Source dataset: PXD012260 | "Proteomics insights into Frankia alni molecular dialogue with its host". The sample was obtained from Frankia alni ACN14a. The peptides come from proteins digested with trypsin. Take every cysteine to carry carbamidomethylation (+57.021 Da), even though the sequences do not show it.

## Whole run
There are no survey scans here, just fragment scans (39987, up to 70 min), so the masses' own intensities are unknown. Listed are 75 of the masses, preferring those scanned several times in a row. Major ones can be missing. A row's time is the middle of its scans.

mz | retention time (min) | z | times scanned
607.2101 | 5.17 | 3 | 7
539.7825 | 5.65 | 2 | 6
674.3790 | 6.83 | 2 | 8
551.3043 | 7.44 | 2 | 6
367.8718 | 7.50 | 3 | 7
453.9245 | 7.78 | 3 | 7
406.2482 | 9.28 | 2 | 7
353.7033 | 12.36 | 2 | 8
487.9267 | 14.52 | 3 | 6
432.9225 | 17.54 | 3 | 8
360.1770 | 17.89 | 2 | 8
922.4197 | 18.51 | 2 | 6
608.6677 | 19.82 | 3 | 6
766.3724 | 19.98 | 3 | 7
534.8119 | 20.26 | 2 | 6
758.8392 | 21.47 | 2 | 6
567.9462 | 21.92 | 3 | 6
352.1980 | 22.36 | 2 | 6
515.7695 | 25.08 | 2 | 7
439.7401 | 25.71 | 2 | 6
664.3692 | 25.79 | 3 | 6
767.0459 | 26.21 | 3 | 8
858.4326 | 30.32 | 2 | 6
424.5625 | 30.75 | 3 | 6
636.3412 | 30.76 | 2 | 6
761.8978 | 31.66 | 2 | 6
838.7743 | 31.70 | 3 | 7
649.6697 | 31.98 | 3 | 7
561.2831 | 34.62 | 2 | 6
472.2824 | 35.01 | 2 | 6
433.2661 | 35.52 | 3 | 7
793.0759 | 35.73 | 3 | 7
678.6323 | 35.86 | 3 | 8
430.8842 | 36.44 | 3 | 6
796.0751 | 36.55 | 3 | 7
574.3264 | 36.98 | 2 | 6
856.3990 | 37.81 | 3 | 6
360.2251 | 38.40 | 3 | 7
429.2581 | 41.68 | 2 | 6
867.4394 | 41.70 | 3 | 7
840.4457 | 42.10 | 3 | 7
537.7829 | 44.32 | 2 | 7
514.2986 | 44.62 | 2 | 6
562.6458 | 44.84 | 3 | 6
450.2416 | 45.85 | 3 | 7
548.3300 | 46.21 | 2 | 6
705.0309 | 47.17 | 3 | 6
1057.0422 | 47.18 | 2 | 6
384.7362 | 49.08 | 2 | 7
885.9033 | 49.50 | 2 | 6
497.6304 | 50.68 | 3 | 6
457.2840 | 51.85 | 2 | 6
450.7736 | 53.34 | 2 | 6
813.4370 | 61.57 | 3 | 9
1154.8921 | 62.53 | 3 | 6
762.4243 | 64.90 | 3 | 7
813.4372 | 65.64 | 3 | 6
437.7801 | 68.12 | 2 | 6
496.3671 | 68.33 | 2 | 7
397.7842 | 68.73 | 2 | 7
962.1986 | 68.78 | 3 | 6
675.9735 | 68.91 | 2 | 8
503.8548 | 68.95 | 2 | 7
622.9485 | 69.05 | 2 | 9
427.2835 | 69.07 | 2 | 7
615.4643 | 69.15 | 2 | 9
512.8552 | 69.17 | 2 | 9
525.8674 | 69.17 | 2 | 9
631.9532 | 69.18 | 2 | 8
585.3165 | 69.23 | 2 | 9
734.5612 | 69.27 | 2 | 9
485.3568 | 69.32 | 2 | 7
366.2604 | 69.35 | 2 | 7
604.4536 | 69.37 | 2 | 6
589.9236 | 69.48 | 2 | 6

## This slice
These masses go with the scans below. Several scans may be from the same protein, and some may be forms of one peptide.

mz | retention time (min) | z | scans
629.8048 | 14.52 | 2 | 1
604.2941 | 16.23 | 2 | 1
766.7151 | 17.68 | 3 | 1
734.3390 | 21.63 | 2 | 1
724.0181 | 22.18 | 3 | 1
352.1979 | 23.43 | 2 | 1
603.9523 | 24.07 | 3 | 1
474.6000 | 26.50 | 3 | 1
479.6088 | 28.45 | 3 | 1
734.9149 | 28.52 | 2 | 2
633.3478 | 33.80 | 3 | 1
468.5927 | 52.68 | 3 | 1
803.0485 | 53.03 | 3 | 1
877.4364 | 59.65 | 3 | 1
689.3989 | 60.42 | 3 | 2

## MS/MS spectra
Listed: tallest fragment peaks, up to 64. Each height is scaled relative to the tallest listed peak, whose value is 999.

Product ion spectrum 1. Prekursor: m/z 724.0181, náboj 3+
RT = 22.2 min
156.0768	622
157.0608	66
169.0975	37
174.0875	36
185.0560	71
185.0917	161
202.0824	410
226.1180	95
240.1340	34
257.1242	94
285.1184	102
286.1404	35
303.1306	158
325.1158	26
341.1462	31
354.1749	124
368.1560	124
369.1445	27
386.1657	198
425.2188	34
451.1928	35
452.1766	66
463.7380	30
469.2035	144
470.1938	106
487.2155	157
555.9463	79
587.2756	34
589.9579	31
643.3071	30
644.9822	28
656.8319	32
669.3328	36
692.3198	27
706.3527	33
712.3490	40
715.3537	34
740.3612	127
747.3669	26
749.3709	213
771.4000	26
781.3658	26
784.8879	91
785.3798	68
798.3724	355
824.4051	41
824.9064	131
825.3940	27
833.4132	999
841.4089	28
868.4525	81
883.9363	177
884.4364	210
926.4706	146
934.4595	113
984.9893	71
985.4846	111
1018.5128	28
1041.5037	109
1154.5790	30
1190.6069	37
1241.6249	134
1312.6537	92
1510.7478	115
Peak identities: y1 +H = 156.0768, y6 = 587.2756, y8 +PN = 798.3724, y9 +K = 926.4706, y9++ = 463.7380, y10 +D = 1041.5037, y11 +L = 1154.5790, y12 +S = 1241.6249, y13 +A = 1312.6537, y13++ = 656.8319, y15++ +GQ = 749.3709, y16++ +A = 784.8879, y17++ +P = 833.4132, y18++ +T = 883.9363, y19++ +T = 934.4595, y20++ +T = 984.9893, b2 +SN = 202.0824, b3 +T = 303.1306, y4-H2O = 425.2188, y14-NH3++ = 712.3490, y15-H2O++ = 740.3612, y17-H2O++ = 824.4051, y17-NH3++ = 824.9064, b2-NH3 = 185.0560, b3-H2O = 285.1184, b4-H2O = 386.1657, b5-H2O = 487.2155, a2 = 174.0875, int(PA) = 169.0975, int(PAG) = 226.1180, int(AGQ) = 257.1242, int(PAGQ) = 354.1749, y18++ iso1 = 884.4364, y20++ iso1 = 985.4846
Sequence: SNTTTPAGQASLDKPNSGSSLH
Assignment confidence: 99%
Source protein: Uncharacterized protein (FRAAL1466, Q0RQQ1)

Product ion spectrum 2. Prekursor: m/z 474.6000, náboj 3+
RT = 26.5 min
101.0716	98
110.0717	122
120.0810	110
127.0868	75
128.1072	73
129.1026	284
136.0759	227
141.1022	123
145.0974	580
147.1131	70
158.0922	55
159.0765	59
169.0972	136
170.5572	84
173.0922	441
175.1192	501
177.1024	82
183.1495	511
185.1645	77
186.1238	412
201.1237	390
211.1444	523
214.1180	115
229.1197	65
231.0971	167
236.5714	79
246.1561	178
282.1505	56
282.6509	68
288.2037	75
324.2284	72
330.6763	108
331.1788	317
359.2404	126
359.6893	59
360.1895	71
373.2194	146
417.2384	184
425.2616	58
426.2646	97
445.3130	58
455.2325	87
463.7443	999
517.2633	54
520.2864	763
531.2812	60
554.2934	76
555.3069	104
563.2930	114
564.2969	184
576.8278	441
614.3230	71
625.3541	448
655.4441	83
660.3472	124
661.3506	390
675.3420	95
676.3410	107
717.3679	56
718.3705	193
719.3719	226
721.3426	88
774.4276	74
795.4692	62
Peak identities: y1 +R = 175.1192, y3 +TP = 373.2194, y9++ = 463.7443, y10++ +L = 520.2864, y11++ +L = 576.8278, y12++ +P = 625.3541, y12+++ = 417.2384, b2 +TA = 173.0922, y1-NH3 = 158.0922, y9-NH3++ = 455.2325, a2 = 145.0974, int(PLL) = 324.2284
Sequence: TAPLLPAGGRDTPR
Assignment confidence: 90%
Source protein: Uncharacterized protein (FRAAL4281, Q0RHV0)

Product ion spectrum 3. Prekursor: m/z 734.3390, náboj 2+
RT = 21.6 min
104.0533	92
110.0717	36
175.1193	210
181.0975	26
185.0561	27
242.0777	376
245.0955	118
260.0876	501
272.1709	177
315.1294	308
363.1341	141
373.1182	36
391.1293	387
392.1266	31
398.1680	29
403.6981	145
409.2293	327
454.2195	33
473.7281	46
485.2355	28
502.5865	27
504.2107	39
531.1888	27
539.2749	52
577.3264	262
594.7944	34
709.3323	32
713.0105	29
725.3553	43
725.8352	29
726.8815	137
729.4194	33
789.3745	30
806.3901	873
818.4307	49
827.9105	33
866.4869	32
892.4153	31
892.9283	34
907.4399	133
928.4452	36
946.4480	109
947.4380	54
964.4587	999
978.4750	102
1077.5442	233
Peak identities: y1 +R = 175.1193, y2 +P = 272.1709, y3 +H = 409.2293, y6 +AND = 709.3323, y7 +P = 806.3901, y7++ = 403.6981, y8 +T = 907.4399, y8++ = 454.2195, y9 +G = 964.4587, y10 +I = 1077.5442, y10++ = 539.2749, b3 +DSG = 260.0876, b4 +M = 391.1293, b5 +I = 504.2107, y7-NH3 = 789.3745, y9-H2O = 946.4480, y9-NH3 = 947.4380, y9-H2O++ = 473.7281, b2-H2O = 185.0561, b3-H2O = 242.0777, b4-H2O = 373.1182, a4 = 363.1341, int(PAND) = 398.1680, imm M = 104.0533, imm H = 110.0717
Sequence: DSGMIGTPANDHPR
Assignment confidence: 99%
Source protein: 1D-myo-inositol 2-acetamido-2-deoxy-alpha-D-glucopyranoside deacetylase 2 (mshB2, Q0RCR9)

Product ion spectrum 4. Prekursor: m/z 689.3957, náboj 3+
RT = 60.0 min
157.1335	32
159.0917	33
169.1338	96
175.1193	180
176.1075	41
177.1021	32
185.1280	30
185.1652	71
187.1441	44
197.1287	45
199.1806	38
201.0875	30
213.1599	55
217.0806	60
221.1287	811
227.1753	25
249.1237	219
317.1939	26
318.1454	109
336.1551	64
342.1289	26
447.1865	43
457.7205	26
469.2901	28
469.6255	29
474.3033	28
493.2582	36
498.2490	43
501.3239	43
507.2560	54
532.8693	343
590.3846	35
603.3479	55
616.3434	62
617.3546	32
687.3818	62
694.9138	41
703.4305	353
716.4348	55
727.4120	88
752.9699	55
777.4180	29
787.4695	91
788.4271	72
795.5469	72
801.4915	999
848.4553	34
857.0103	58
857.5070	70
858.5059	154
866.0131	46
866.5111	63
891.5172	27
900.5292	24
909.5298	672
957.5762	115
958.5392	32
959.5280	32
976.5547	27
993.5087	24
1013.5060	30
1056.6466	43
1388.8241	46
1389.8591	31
Peak identities: y1 +R = 175.1193, y7 = 795.5469, y9++ +LR = 532.8693, y10++ +D = 590.3846, y12++ +PE = 703.4305, y13++ +V = 752.9699, y14++ +P = 801.4915, y15++ +E = 866.0131, y16++ +S = 909.5298, b2 +TF = 249.1237, b3 +S = 336.1551, y12-NH3 = 1388.8241, y12-NH3++ = 694.9138, y15-H2O++ = 857.0103, y15-NH3++ = 857.5070, y16-H2O++ = 900.5292, b3-H2O = 318.1454, b4-H2O = 447.1865, a2 = 221.1287, int(LA-CO) = 157.1335, int(PV-CO) = 169.1338, int(LA) = 185.1280, int(PV) = 197.1287, int(LL-CO) = 199.1806, int(SE) = 217.0806, int(LL) = 227.1753, int(PED) = 342.1289, y15++ iso1 = 866.5111
Sequence: TFSEPVPEDLRPLLALLR
Assignment confidence: 99%
Source protein: Uncharacterized protein (FRAAL4281, Q0RHV0)

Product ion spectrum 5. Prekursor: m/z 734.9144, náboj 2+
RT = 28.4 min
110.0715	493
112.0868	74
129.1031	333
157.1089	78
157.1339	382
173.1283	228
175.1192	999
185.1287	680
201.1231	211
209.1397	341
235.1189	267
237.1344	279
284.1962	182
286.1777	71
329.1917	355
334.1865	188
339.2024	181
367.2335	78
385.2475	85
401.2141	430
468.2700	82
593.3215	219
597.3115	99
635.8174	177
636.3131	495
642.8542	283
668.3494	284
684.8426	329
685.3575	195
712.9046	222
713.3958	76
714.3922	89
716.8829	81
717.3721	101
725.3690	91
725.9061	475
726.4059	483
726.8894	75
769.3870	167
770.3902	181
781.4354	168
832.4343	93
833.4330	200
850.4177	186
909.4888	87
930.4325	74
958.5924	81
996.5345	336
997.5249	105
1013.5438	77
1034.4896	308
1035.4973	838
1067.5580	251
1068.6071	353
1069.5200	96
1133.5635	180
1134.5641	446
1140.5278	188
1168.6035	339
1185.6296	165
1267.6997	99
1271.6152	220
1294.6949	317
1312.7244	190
Peak identities: no assignments
Sequence: unassigned
Seems to contain ions of: VPHVSDVGSPYGPR, charge 2, m/z 733.87; its peaks: y1 = 175.1192, y3 = 329.1917, b3 = 334.1865, y8 = 832.4343, y10 = 1034.4896, y11 = 1133.5635

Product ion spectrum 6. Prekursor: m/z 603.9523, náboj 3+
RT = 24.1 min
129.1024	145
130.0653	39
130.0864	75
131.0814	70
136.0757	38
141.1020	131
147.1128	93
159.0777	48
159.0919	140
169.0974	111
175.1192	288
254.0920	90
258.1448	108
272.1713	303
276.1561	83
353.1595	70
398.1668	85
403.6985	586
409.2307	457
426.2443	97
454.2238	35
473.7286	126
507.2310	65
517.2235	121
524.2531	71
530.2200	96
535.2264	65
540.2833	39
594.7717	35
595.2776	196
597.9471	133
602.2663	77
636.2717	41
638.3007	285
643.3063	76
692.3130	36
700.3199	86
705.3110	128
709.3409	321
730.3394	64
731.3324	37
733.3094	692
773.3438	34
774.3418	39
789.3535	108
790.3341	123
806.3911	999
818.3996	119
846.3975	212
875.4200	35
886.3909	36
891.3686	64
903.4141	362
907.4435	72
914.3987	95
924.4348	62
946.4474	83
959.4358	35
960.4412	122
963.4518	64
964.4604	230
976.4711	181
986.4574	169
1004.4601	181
Against scan 3, the neutral mass is about 342.17 Da heavier. The peaks in common include scan 3's y2, y3, y6, y7, y7++, y8, y8++ and y9. Moved by the same mass: scan 3's b3 to 602.2663 (b5 here), b4 to 733.3094 (b6 here), b5 to 846.3975 (b7 here).
Peak identities: y1 +R = 175.1192, y2 +P = 272.1713, y3 +H = 409.2307, y4 +D = 524.2531, y5 +N = 638.3007, y6 +A = 709.3409, y7 +P = 806.3911, y7++ = 403.6985, y8 +T = 907.4435, y8++ = 454.2238, y9 +G = 964.4604, b5 = 602.2663, b6 +M = 733.3094, b7 +I = 846.3975, b8 +G = 903.4141, b9 +T = 1004.4601, y4-NH3 = 507.2310, y6-NH3 = 692.3130, y9-H2O = 946.4474, y9-H2O++ = 473.7286, b8-NH3 = 886.3909, b9-H2O = 986.4574, a6 = 705.3110, a7 = 818.3996, a8 = 875.4200, a9 = 976.4711, p-H2O+++ = 597.9471, int(GT-CO) = 131.0814, int(PA-CO) = 141.1020, int(GT) = 159.0777, int(PA) = 169.0974, int(PAND) = 398.1668, int(PANDH) = 535.2264, imm W = 159.0919
Sequence: WRDSGMIGTPANDHPR
Assignment confidence: 98%
Source protein: 1D-myo-inositol 2-acetamido-2-deoxy-alpha-D-glucopyranoside deacetylase 2 (mshB2, Q0RCR9)

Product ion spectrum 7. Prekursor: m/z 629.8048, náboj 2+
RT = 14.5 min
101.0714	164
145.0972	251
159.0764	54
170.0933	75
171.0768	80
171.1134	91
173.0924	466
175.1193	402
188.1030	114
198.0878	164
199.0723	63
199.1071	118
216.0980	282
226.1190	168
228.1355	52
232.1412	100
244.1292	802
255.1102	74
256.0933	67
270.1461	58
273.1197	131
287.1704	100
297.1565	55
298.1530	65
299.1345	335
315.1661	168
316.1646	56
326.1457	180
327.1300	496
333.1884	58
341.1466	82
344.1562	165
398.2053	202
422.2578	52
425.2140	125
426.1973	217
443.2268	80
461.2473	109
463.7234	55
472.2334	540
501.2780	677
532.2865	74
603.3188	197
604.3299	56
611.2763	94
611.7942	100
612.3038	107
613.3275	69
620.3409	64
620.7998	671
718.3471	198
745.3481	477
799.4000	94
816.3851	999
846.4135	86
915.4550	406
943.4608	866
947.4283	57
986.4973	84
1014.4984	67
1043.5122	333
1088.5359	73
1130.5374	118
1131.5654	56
Peak identities: y1 +R = 175.1193, y2 +G = 232.1412, y3 +T = 333.1884, y5 +PA = 501.2780, y7 +DE = 745.3481, y8 +A = 816.3851, y9 +V = 915.4550, y10 +A = 986.4973, y11 +G = 1043.5122, y12 +S = 1130.5374, b2 +QS = 216.0980, b3 +G = 273.1197, b4 +A = 344.1562, b5 +V = 443.2268, y3-NH3 = 316.1646, b2-H2O = 198.0878, b2-NH3 = 199.0723, b3-H2O = 255.1102, b3-NH3 = 256.0933, b4-H2O = 326.1457, b4-NH3 = 327.1300, b5-H2O = 425.2140, b5-NH3 = 426.1973, b7-H2O = 611.2763, a1 = 101.0714, a2 = 188.1030, p-H2O++ = 620.7998, int(AT-CO) = 145.0972, int(TG) = 159.0764, int(AV) = 171.1134, int(AT) = 173.0924, int(GAV) = 228.1355, int(PAT) = 270.1461, int(SGAV) = 315.1661
Sequence: QSGAVADEPATGR
Assignment confidence: 99%
Source protein: Uncharacterized protein (FRAAL1466, Q0RQQ1)

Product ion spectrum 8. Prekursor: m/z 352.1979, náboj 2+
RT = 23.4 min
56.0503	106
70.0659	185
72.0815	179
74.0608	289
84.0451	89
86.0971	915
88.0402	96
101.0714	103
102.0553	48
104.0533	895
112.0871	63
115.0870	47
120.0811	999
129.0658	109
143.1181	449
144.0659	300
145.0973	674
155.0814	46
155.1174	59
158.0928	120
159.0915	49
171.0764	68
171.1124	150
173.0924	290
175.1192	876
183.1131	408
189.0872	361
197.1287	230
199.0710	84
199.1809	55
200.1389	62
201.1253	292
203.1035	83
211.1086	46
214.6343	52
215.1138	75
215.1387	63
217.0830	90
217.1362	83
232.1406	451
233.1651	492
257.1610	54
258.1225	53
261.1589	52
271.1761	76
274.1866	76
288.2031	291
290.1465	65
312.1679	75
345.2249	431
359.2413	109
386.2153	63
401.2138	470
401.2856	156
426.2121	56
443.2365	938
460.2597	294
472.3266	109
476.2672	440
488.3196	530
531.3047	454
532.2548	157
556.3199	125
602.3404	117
Peak identities: y1 +R = 175.1192, y2 +G = 232.1406, y4 +GP = 386.2153, y5 +G = 443.2365, y6 +L = 556.3199, b2 +FL = 261.1589, y1-NH3 = 158.0928, y2-NH3 = 215.1138, y3-NH3 = 312.1679, y5-NH3 = 426.2121, a2 = 233.1651, imm P = 70.0659, imm L/I = 86.0971, imm R-NH3 = 112.0871, imm F = 120.0811
Sequence: FLGGPGR
Assignment confidence: 99%
Source protein: 1D-myo-inositol 2-acetamido-2-deoxy-alpha-D-glucopyranoside deacetylase 2 (mshB2, Q0RCR9)

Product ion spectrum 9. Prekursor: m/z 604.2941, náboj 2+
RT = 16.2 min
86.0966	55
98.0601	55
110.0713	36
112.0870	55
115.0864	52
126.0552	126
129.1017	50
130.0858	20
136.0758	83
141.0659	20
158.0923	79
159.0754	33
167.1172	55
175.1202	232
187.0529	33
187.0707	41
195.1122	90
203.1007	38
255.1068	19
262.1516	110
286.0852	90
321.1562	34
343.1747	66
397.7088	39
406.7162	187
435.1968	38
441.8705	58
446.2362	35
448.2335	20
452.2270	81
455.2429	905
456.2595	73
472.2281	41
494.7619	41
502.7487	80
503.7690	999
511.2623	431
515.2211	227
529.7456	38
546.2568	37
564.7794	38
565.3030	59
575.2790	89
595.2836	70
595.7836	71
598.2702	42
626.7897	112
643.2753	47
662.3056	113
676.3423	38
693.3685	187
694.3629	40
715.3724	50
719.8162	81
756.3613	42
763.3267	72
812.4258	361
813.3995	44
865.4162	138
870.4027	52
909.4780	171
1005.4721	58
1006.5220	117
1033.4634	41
Peak identities: y1 +R = 175.1202, y4 +GGY = 452.2270, y5 +L = 565.3030, y6 +Q = 693.3685, y8 +GD = 865.4162, y9++ +R = 511.2623, b2 +AD = 187.0707, b3 +R = 343.1747, b5 +GD = 515.2211, b6 +Q = 643.2753, b7 +L = 756.3613, b8 +G = 813.3995, b9 +G = 870.4027, b10 +Y = 1033.4634, y1-NH3 = 158.0923, y2-NH3 = 321.1562, y4-NH3 = 435.1968, y6-NH3 = 676.3423, y9-NH3++ = 502.7487, a2 = 159.0754, a10 = 1005.4721, p-H2O++ = 595.2836, p-NH3++ = 595.7836, imm L/I = 86.0966, imm R-NH3 = 112.0870, imm Y = 136.0758
Sequence: ADRGDQLGGYR
Assignment confidence: 99%
Source protein: 1D-myo-inositol 2-acetamido-2-deoxy-alpha-D-glucopyranoside deacetylase 2 (mshB2, Q0RCR9)
Probably mixed in: TTPPPGTTPPSR, charge 2, m/z 604.82; its peaks: b2 = 203.1007, y2 = 262.1516, y4 = 456.2595, y7 = 715.3724, y8 = 812.4258, y9 = 909.4780

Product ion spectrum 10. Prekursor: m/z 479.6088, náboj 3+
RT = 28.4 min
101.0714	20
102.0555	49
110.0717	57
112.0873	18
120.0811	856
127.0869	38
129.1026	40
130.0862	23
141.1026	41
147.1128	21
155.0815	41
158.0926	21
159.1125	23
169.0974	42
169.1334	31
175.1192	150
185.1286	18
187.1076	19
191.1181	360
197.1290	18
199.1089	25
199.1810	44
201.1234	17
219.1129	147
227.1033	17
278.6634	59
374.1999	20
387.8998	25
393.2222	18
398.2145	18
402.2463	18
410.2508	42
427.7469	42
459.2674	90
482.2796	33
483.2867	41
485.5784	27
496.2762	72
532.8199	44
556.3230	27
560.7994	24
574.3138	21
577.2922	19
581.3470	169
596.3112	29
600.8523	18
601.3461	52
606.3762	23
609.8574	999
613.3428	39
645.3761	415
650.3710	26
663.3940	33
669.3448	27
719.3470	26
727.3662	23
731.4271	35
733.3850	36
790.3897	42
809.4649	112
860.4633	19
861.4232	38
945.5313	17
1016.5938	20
Peak identities: y1 +R = 175.1192, y4 +GAV = 402.2463, y5 +G = 459.2674, y6 +P = 556.3230, y6++ = 278.6634, y7 +G = 613.3428, y9 +PV = 809.4649, y10++ +R = 483.2867, y11++ +V = 532.8199, y12++ +P = 581.3470, y12+++ = 387.8998, y13++ +G = 609.8574, y14++ +A = 645.3761, b2 +FA = 219.1129, y1-NH3 = 158.0926, y7-NH3 = 596.3112, y13-NH3++ = 601.3461, a2 = 191.1181, int(GP-CO) = 127.0869, int(GP) = 155.0815, int(PV-CO) = 169.1334, int(PV) = 197.1290, int(GPVR) = 410.2508, int(PVRPVG) = 606.3762, imm R-NH3 = 112.0873, imm F = 120.0811
Sequence: FAGPVRPVGPGGAVR
Assignment confidence: 99%
Source protein: Uncharacterized protein (FRAAL2880, Q0RLT0)

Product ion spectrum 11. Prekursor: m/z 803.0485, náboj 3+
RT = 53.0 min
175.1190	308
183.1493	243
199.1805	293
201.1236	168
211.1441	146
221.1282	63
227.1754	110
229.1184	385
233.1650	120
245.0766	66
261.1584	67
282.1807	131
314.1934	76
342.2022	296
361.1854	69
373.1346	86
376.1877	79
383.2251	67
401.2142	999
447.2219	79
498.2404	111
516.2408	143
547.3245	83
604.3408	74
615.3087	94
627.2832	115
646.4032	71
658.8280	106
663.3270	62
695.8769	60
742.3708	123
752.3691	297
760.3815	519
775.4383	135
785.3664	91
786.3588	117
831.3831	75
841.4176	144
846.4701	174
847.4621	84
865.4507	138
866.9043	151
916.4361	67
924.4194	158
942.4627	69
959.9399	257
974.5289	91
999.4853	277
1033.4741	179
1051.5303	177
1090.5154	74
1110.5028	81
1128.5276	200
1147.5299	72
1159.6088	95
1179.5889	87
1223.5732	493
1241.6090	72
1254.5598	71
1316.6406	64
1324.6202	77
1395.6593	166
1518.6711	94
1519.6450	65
Peak identities: y1 +R = 175.1190, y3 +PE = 401.2142, y4 +D = 516.2408, y5 +V = 615.3087, y6 +H = 752.3691, y7 +I = 865.4507, y8 +W = 1051.5303, y9 +Q = 1179.5889, y10 +H = 1316.6406, y10++ = 658.8280, y13++ +TED = 831.3831, y14++ +A = 866.9043, y15++ +D = 924.4194, y16++ +A = 959.9399, y17++ +F = 1033.4741, y19++ +DL = 1147.5299, b2 +ID = 229.1184, b3 +L = 342.2022, a2 = 201.1236, int(LF-CO) = 233.1650, int(ED) = 245.0766, int(LF) = 261.1584, int(DLF) = 376.1877, int(DLFA) = 447.2219
Sequence: IDLFADATEDHQWIHVDPER
Assignment confidence: 99%
Source protein: MaoC-like domain-containing protein (FRAAL3494, Q0RK22)

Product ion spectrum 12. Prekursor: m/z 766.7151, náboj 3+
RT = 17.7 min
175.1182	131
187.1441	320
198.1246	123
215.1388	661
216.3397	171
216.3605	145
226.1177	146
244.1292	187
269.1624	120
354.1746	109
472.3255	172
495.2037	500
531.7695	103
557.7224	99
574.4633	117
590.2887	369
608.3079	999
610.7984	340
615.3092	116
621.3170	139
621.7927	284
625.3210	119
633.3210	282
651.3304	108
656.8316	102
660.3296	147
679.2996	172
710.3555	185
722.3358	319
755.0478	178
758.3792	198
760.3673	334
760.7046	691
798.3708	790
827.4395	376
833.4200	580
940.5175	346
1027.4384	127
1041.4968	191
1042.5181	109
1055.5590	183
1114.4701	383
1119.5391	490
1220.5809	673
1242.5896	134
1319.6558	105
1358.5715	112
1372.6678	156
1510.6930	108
Relative to scan 1, this peptide measures about 128.09 Da heavier. The peaks in common include that scan's y8, y10, y13++ and y17++.
Peak identities: y2 +LH = 269.1624, y8 = 798.3708, y10 +DK = 1041.4968, y12++ +SL = 621.3170, y13++ +A = 656.8316, y17++ = 833.4200, b6 = 633.3210, b14 = 1372.6678, b2-H2O = 198.1246, b6-H2O = 615.3092, p-H2O+++ = 760.7046, int(PAG) = 226.1177
Sequence: KSNTTTPAGQASLDKPNSGSSLH
Assignment confidence: 90%
Source protein: Uncharacterized protein (FRAAL1466, Q0RQQ1)

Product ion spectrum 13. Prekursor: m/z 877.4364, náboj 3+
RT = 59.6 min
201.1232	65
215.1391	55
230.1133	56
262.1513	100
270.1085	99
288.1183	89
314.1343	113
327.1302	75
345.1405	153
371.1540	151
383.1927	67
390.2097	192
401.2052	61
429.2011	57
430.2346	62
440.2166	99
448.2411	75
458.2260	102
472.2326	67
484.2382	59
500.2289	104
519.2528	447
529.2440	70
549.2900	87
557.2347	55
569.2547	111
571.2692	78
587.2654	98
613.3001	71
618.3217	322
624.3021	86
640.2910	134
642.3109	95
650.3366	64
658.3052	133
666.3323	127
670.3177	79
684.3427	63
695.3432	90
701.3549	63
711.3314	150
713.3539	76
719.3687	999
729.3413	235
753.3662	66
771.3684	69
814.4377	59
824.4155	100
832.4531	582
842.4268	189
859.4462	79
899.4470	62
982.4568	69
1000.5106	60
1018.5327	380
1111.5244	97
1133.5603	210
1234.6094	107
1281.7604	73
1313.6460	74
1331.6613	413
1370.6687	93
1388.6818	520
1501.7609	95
Peak identities: y2 +SR = 262.1513, y3 +Q = 390.2097, y4 +E = 519.2528, y5 +V = 618.3217, y6 +T = 719.3687, y7 +L = 832.4531, y8 +W = 1018.5327, y9 +D = 1133.5603, y10 +T = 1234.6094, y11 +P = 1331.6613, y11++ = 666.3323, y12 +G = 1388.6818, y13 +I = 1501.7609, b3 +SAA = 230.1133, b4 +D = 345.1405, b5 +L = 458.2260, b6 +E = 587.2654, b7 +A = 658.3052, b8 +A = 729.3413, b9 +L = 842.4268, b10 +G = 899.4470, y6-H2O = 701.3549, y7-H2O = 814.4377, y11-H2O = 1313.6460, y12-H2O = 1370.6687, b4-H2O = 327.1302, b5-H2O = 440.2166, b6-H2O = 569.2547, b7-H2O = 640.2910, b8-H2O = 711.3314, b9-H2O = 824.4155, b12-H2O = 1111.5244, int(TV) = 201.1232, int(LT) = 215.1391, int(GTE-H2O) = 270.1085, int(GTE) = 288.1183, int(PTD) = 314.1343, int(GPTD) = 371.1540, int(LGTE) = 401.2052, int(ADLE) = 429.2011, int(PTDWL) = 613.3001
Sequence: SAADLEAALGTEIGPTDWLTVEQSR
Assignment confidence: 99%
Source protein: MaoC-like domain-containing protein (FRAAL3494, Q0RK22)

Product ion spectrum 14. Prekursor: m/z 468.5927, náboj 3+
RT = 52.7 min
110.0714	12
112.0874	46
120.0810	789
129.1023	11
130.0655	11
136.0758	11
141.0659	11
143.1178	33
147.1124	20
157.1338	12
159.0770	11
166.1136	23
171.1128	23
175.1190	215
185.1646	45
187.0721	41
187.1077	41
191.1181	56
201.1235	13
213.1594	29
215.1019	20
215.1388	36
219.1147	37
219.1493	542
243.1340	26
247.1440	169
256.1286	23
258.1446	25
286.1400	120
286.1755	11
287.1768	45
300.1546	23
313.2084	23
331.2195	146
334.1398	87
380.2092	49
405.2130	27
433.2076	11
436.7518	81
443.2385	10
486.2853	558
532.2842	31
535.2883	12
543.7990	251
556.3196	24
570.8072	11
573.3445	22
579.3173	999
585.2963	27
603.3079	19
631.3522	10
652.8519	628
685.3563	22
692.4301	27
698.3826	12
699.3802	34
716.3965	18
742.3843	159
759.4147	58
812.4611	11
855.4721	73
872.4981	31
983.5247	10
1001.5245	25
Peak identities: y1 +R = 175.1190, y2 +R = 331.2195, y2++ = 166.1136, y4 +LE = 573.3445, y4++ = 287.1768, y6 +GE = 759.4147, y6++ = 380.2092, y7 +L = 872.4981, y7++ = 436.7518, y8++ +V = 486.2853, y9++ +D = 543.7990, y10++ +A = 579.3173, y11++ +F = 652.8519, b2 +VF = 247.1440, b4 +AD = 433.2076, y2-H2O = 313.2084, y3-NH3 = 443.2385, y4-NH3 = 556.3196, y5-NH3 = 685.3563, y6-NH3 = 742.3843, y7-NH3 = 855.4721, y9-NH3++ = 535.2883, y10-NH3++ = 570.8072, a2 = 219.1493, a4 = 405.2130, int(LG-CO) = 143.1178, int(AD-CO) = 159.0770, int(LG) = 171.1128, int(VL-CO) = 185.1646, int(AD) = 187.0721, int(DV-CO) = 187.1077, int(FA-CO) = 191.1181, int(VL) = 213.1594, int(DV) = 215.1019, int(EL-CO) = 215.1388, int(FA) = 219.1147, int(EL) = 243.1340, int(ADV) = 286.1400, int(LGE) = 300.1546, int(FAD) = 334.1398, imm R-NH3 = 112.0874, imm F = 120.0810
Sequence: VFADVLGELERR
Assignment confidence: 99%
Source protein: Uncharacterized protein (FRAAL1466, Q0RQQ1)

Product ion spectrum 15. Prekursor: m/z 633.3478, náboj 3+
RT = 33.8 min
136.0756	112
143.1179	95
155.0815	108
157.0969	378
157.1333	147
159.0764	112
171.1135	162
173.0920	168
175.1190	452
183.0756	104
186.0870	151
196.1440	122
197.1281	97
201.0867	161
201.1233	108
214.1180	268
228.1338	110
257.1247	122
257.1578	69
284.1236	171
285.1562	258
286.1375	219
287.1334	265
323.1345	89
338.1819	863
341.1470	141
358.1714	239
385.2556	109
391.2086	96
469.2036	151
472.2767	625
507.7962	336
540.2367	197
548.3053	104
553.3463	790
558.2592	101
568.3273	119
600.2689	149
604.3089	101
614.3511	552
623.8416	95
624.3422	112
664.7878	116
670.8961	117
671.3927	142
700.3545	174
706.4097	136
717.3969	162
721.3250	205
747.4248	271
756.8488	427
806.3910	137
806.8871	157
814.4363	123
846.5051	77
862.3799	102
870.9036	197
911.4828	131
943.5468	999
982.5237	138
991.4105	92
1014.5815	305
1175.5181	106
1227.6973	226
Peak identities: y1 +R = 175.1190, y3 +PL = 385.2556, y5 +PA = 553.3463, y7 +GH = 747.4248, y9 +PV = 943.5468, y9++ = 472.2767, y10 +A = 1014.5815, y10++ = 507.7962, y13 +GGV = 1227.6973, y13++ = 614.3511, y14++ +I = 670.8961, y15++ +A = 706.4097, b2 +EA = 201.0867, b2-H2O = 183.0756, b3-H2O = 284.1236, b4-H2O = 341.1470, b5-H2O = 469.2036, b6-H2O = 540.2367, a2 = 173.0920, int(IG-CO) = 143.1179, int(GV) = 157.0969, int(TG) = 159.0764, int(IG) = 171.1135, int(GQ) = 186.0870, int(PV) = 197.1281, int(GGV) = 214.1180, int(IGG) = 228.1338, int(GQA) = 257.1247, int(GGVA) = 285.1562, int(TGQ) = 287.1334, int(ATGQ) = 358.1714, int(PVGH) = 391.2086, y14++ iso1 = 671.3927
Sequence: EATGQAIGGVAPVGHPAPLR
Assignment confidence: 99%
Source protein: YbaK/aminoacyl-tRNA synthetase-associated domain-containing protein (FRAAL5557, Q0REC0)

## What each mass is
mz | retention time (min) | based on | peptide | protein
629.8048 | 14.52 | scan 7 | QSGAVADEPATGR | Uncharacterized protein (Q0RQQ1)
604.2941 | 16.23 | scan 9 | ADRGDQLGGYR | mshB2
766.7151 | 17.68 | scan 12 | KSNTTTPAGQASLDKPNSGSSLH | Uncharacterized protein (Q0RQQ1)
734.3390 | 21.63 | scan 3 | DSGMIGTPANDHPR | mshB2
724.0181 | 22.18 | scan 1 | SNTTTPAGQASLDKPNSGSSLH | Uncharacterized protein (Q0RQQ1)
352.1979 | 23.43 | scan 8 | FLGGPGR | mshB2
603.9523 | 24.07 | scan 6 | WRDSGMIGTPANDHPR | mshB2
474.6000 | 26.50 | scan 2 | TAPLLPAGGRDTPR | Uncharacterized protein (Q0RHV0)
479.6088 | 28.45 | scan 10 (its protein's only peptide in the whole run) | FAGPVRPVGPGGAVR | Uncharacterized protein (Q0RLT0) (rests on one peptide)
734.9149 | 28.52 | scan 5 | unassigned | -
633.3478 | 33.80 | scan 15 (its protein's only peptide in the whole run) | EATGQAIGGVAPVGHPAPLR | YbaK/aminoacyl-tRNA synthetase-associated domain-containing protein (Q0REC0) (rests on one peptide)
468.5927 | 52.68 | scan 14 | VFADVLGELERR | Uncharacterized protein (Q0RQQ1)
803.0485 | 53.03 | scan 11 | IDLFADATEDHQWIHVDPER | MaoC-like domain-containing protein (Q0RK22)
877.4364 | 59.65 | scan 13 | SAADLEAALGTEIGPTDWLTVEQSR | MaoC-like domain-containing protein (Q0RK22)
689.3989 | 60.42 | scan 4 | TFSEPVPEDLRPLLALLR | Uncharacterized protein (Q0RHV0)

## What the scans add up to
- Scans 1, 7, 12 and 14: 4 peptides of Uncharacterized protein (FRAAL1466, Q0RQQ1). These scans cover residues 196-207, 372-384 and 422-444 of its 444 residues.
- Scans 2 and 4: 2 peptides of Uncharacterized protein (FRAAL4281, Q0RHV0). These scans cover residues 91-122 of its 122 residues.
- Scans 3, 6, 8 and 9: 4 peptides of 1D-myo-inositol 2-acetamido-2-deoxy-alpha-D-glucopyranoside deacetylase 2 (mshB2, Q0RCR9). These scans cover residues 52-62 and 80-102 of its 293 residues.
- Scans 11 and 13: 2 peptides of MaoC-like domain-containing protein (FRAAL3494, Q0RK22). These scans cover residues 6-50 of its 157 residues.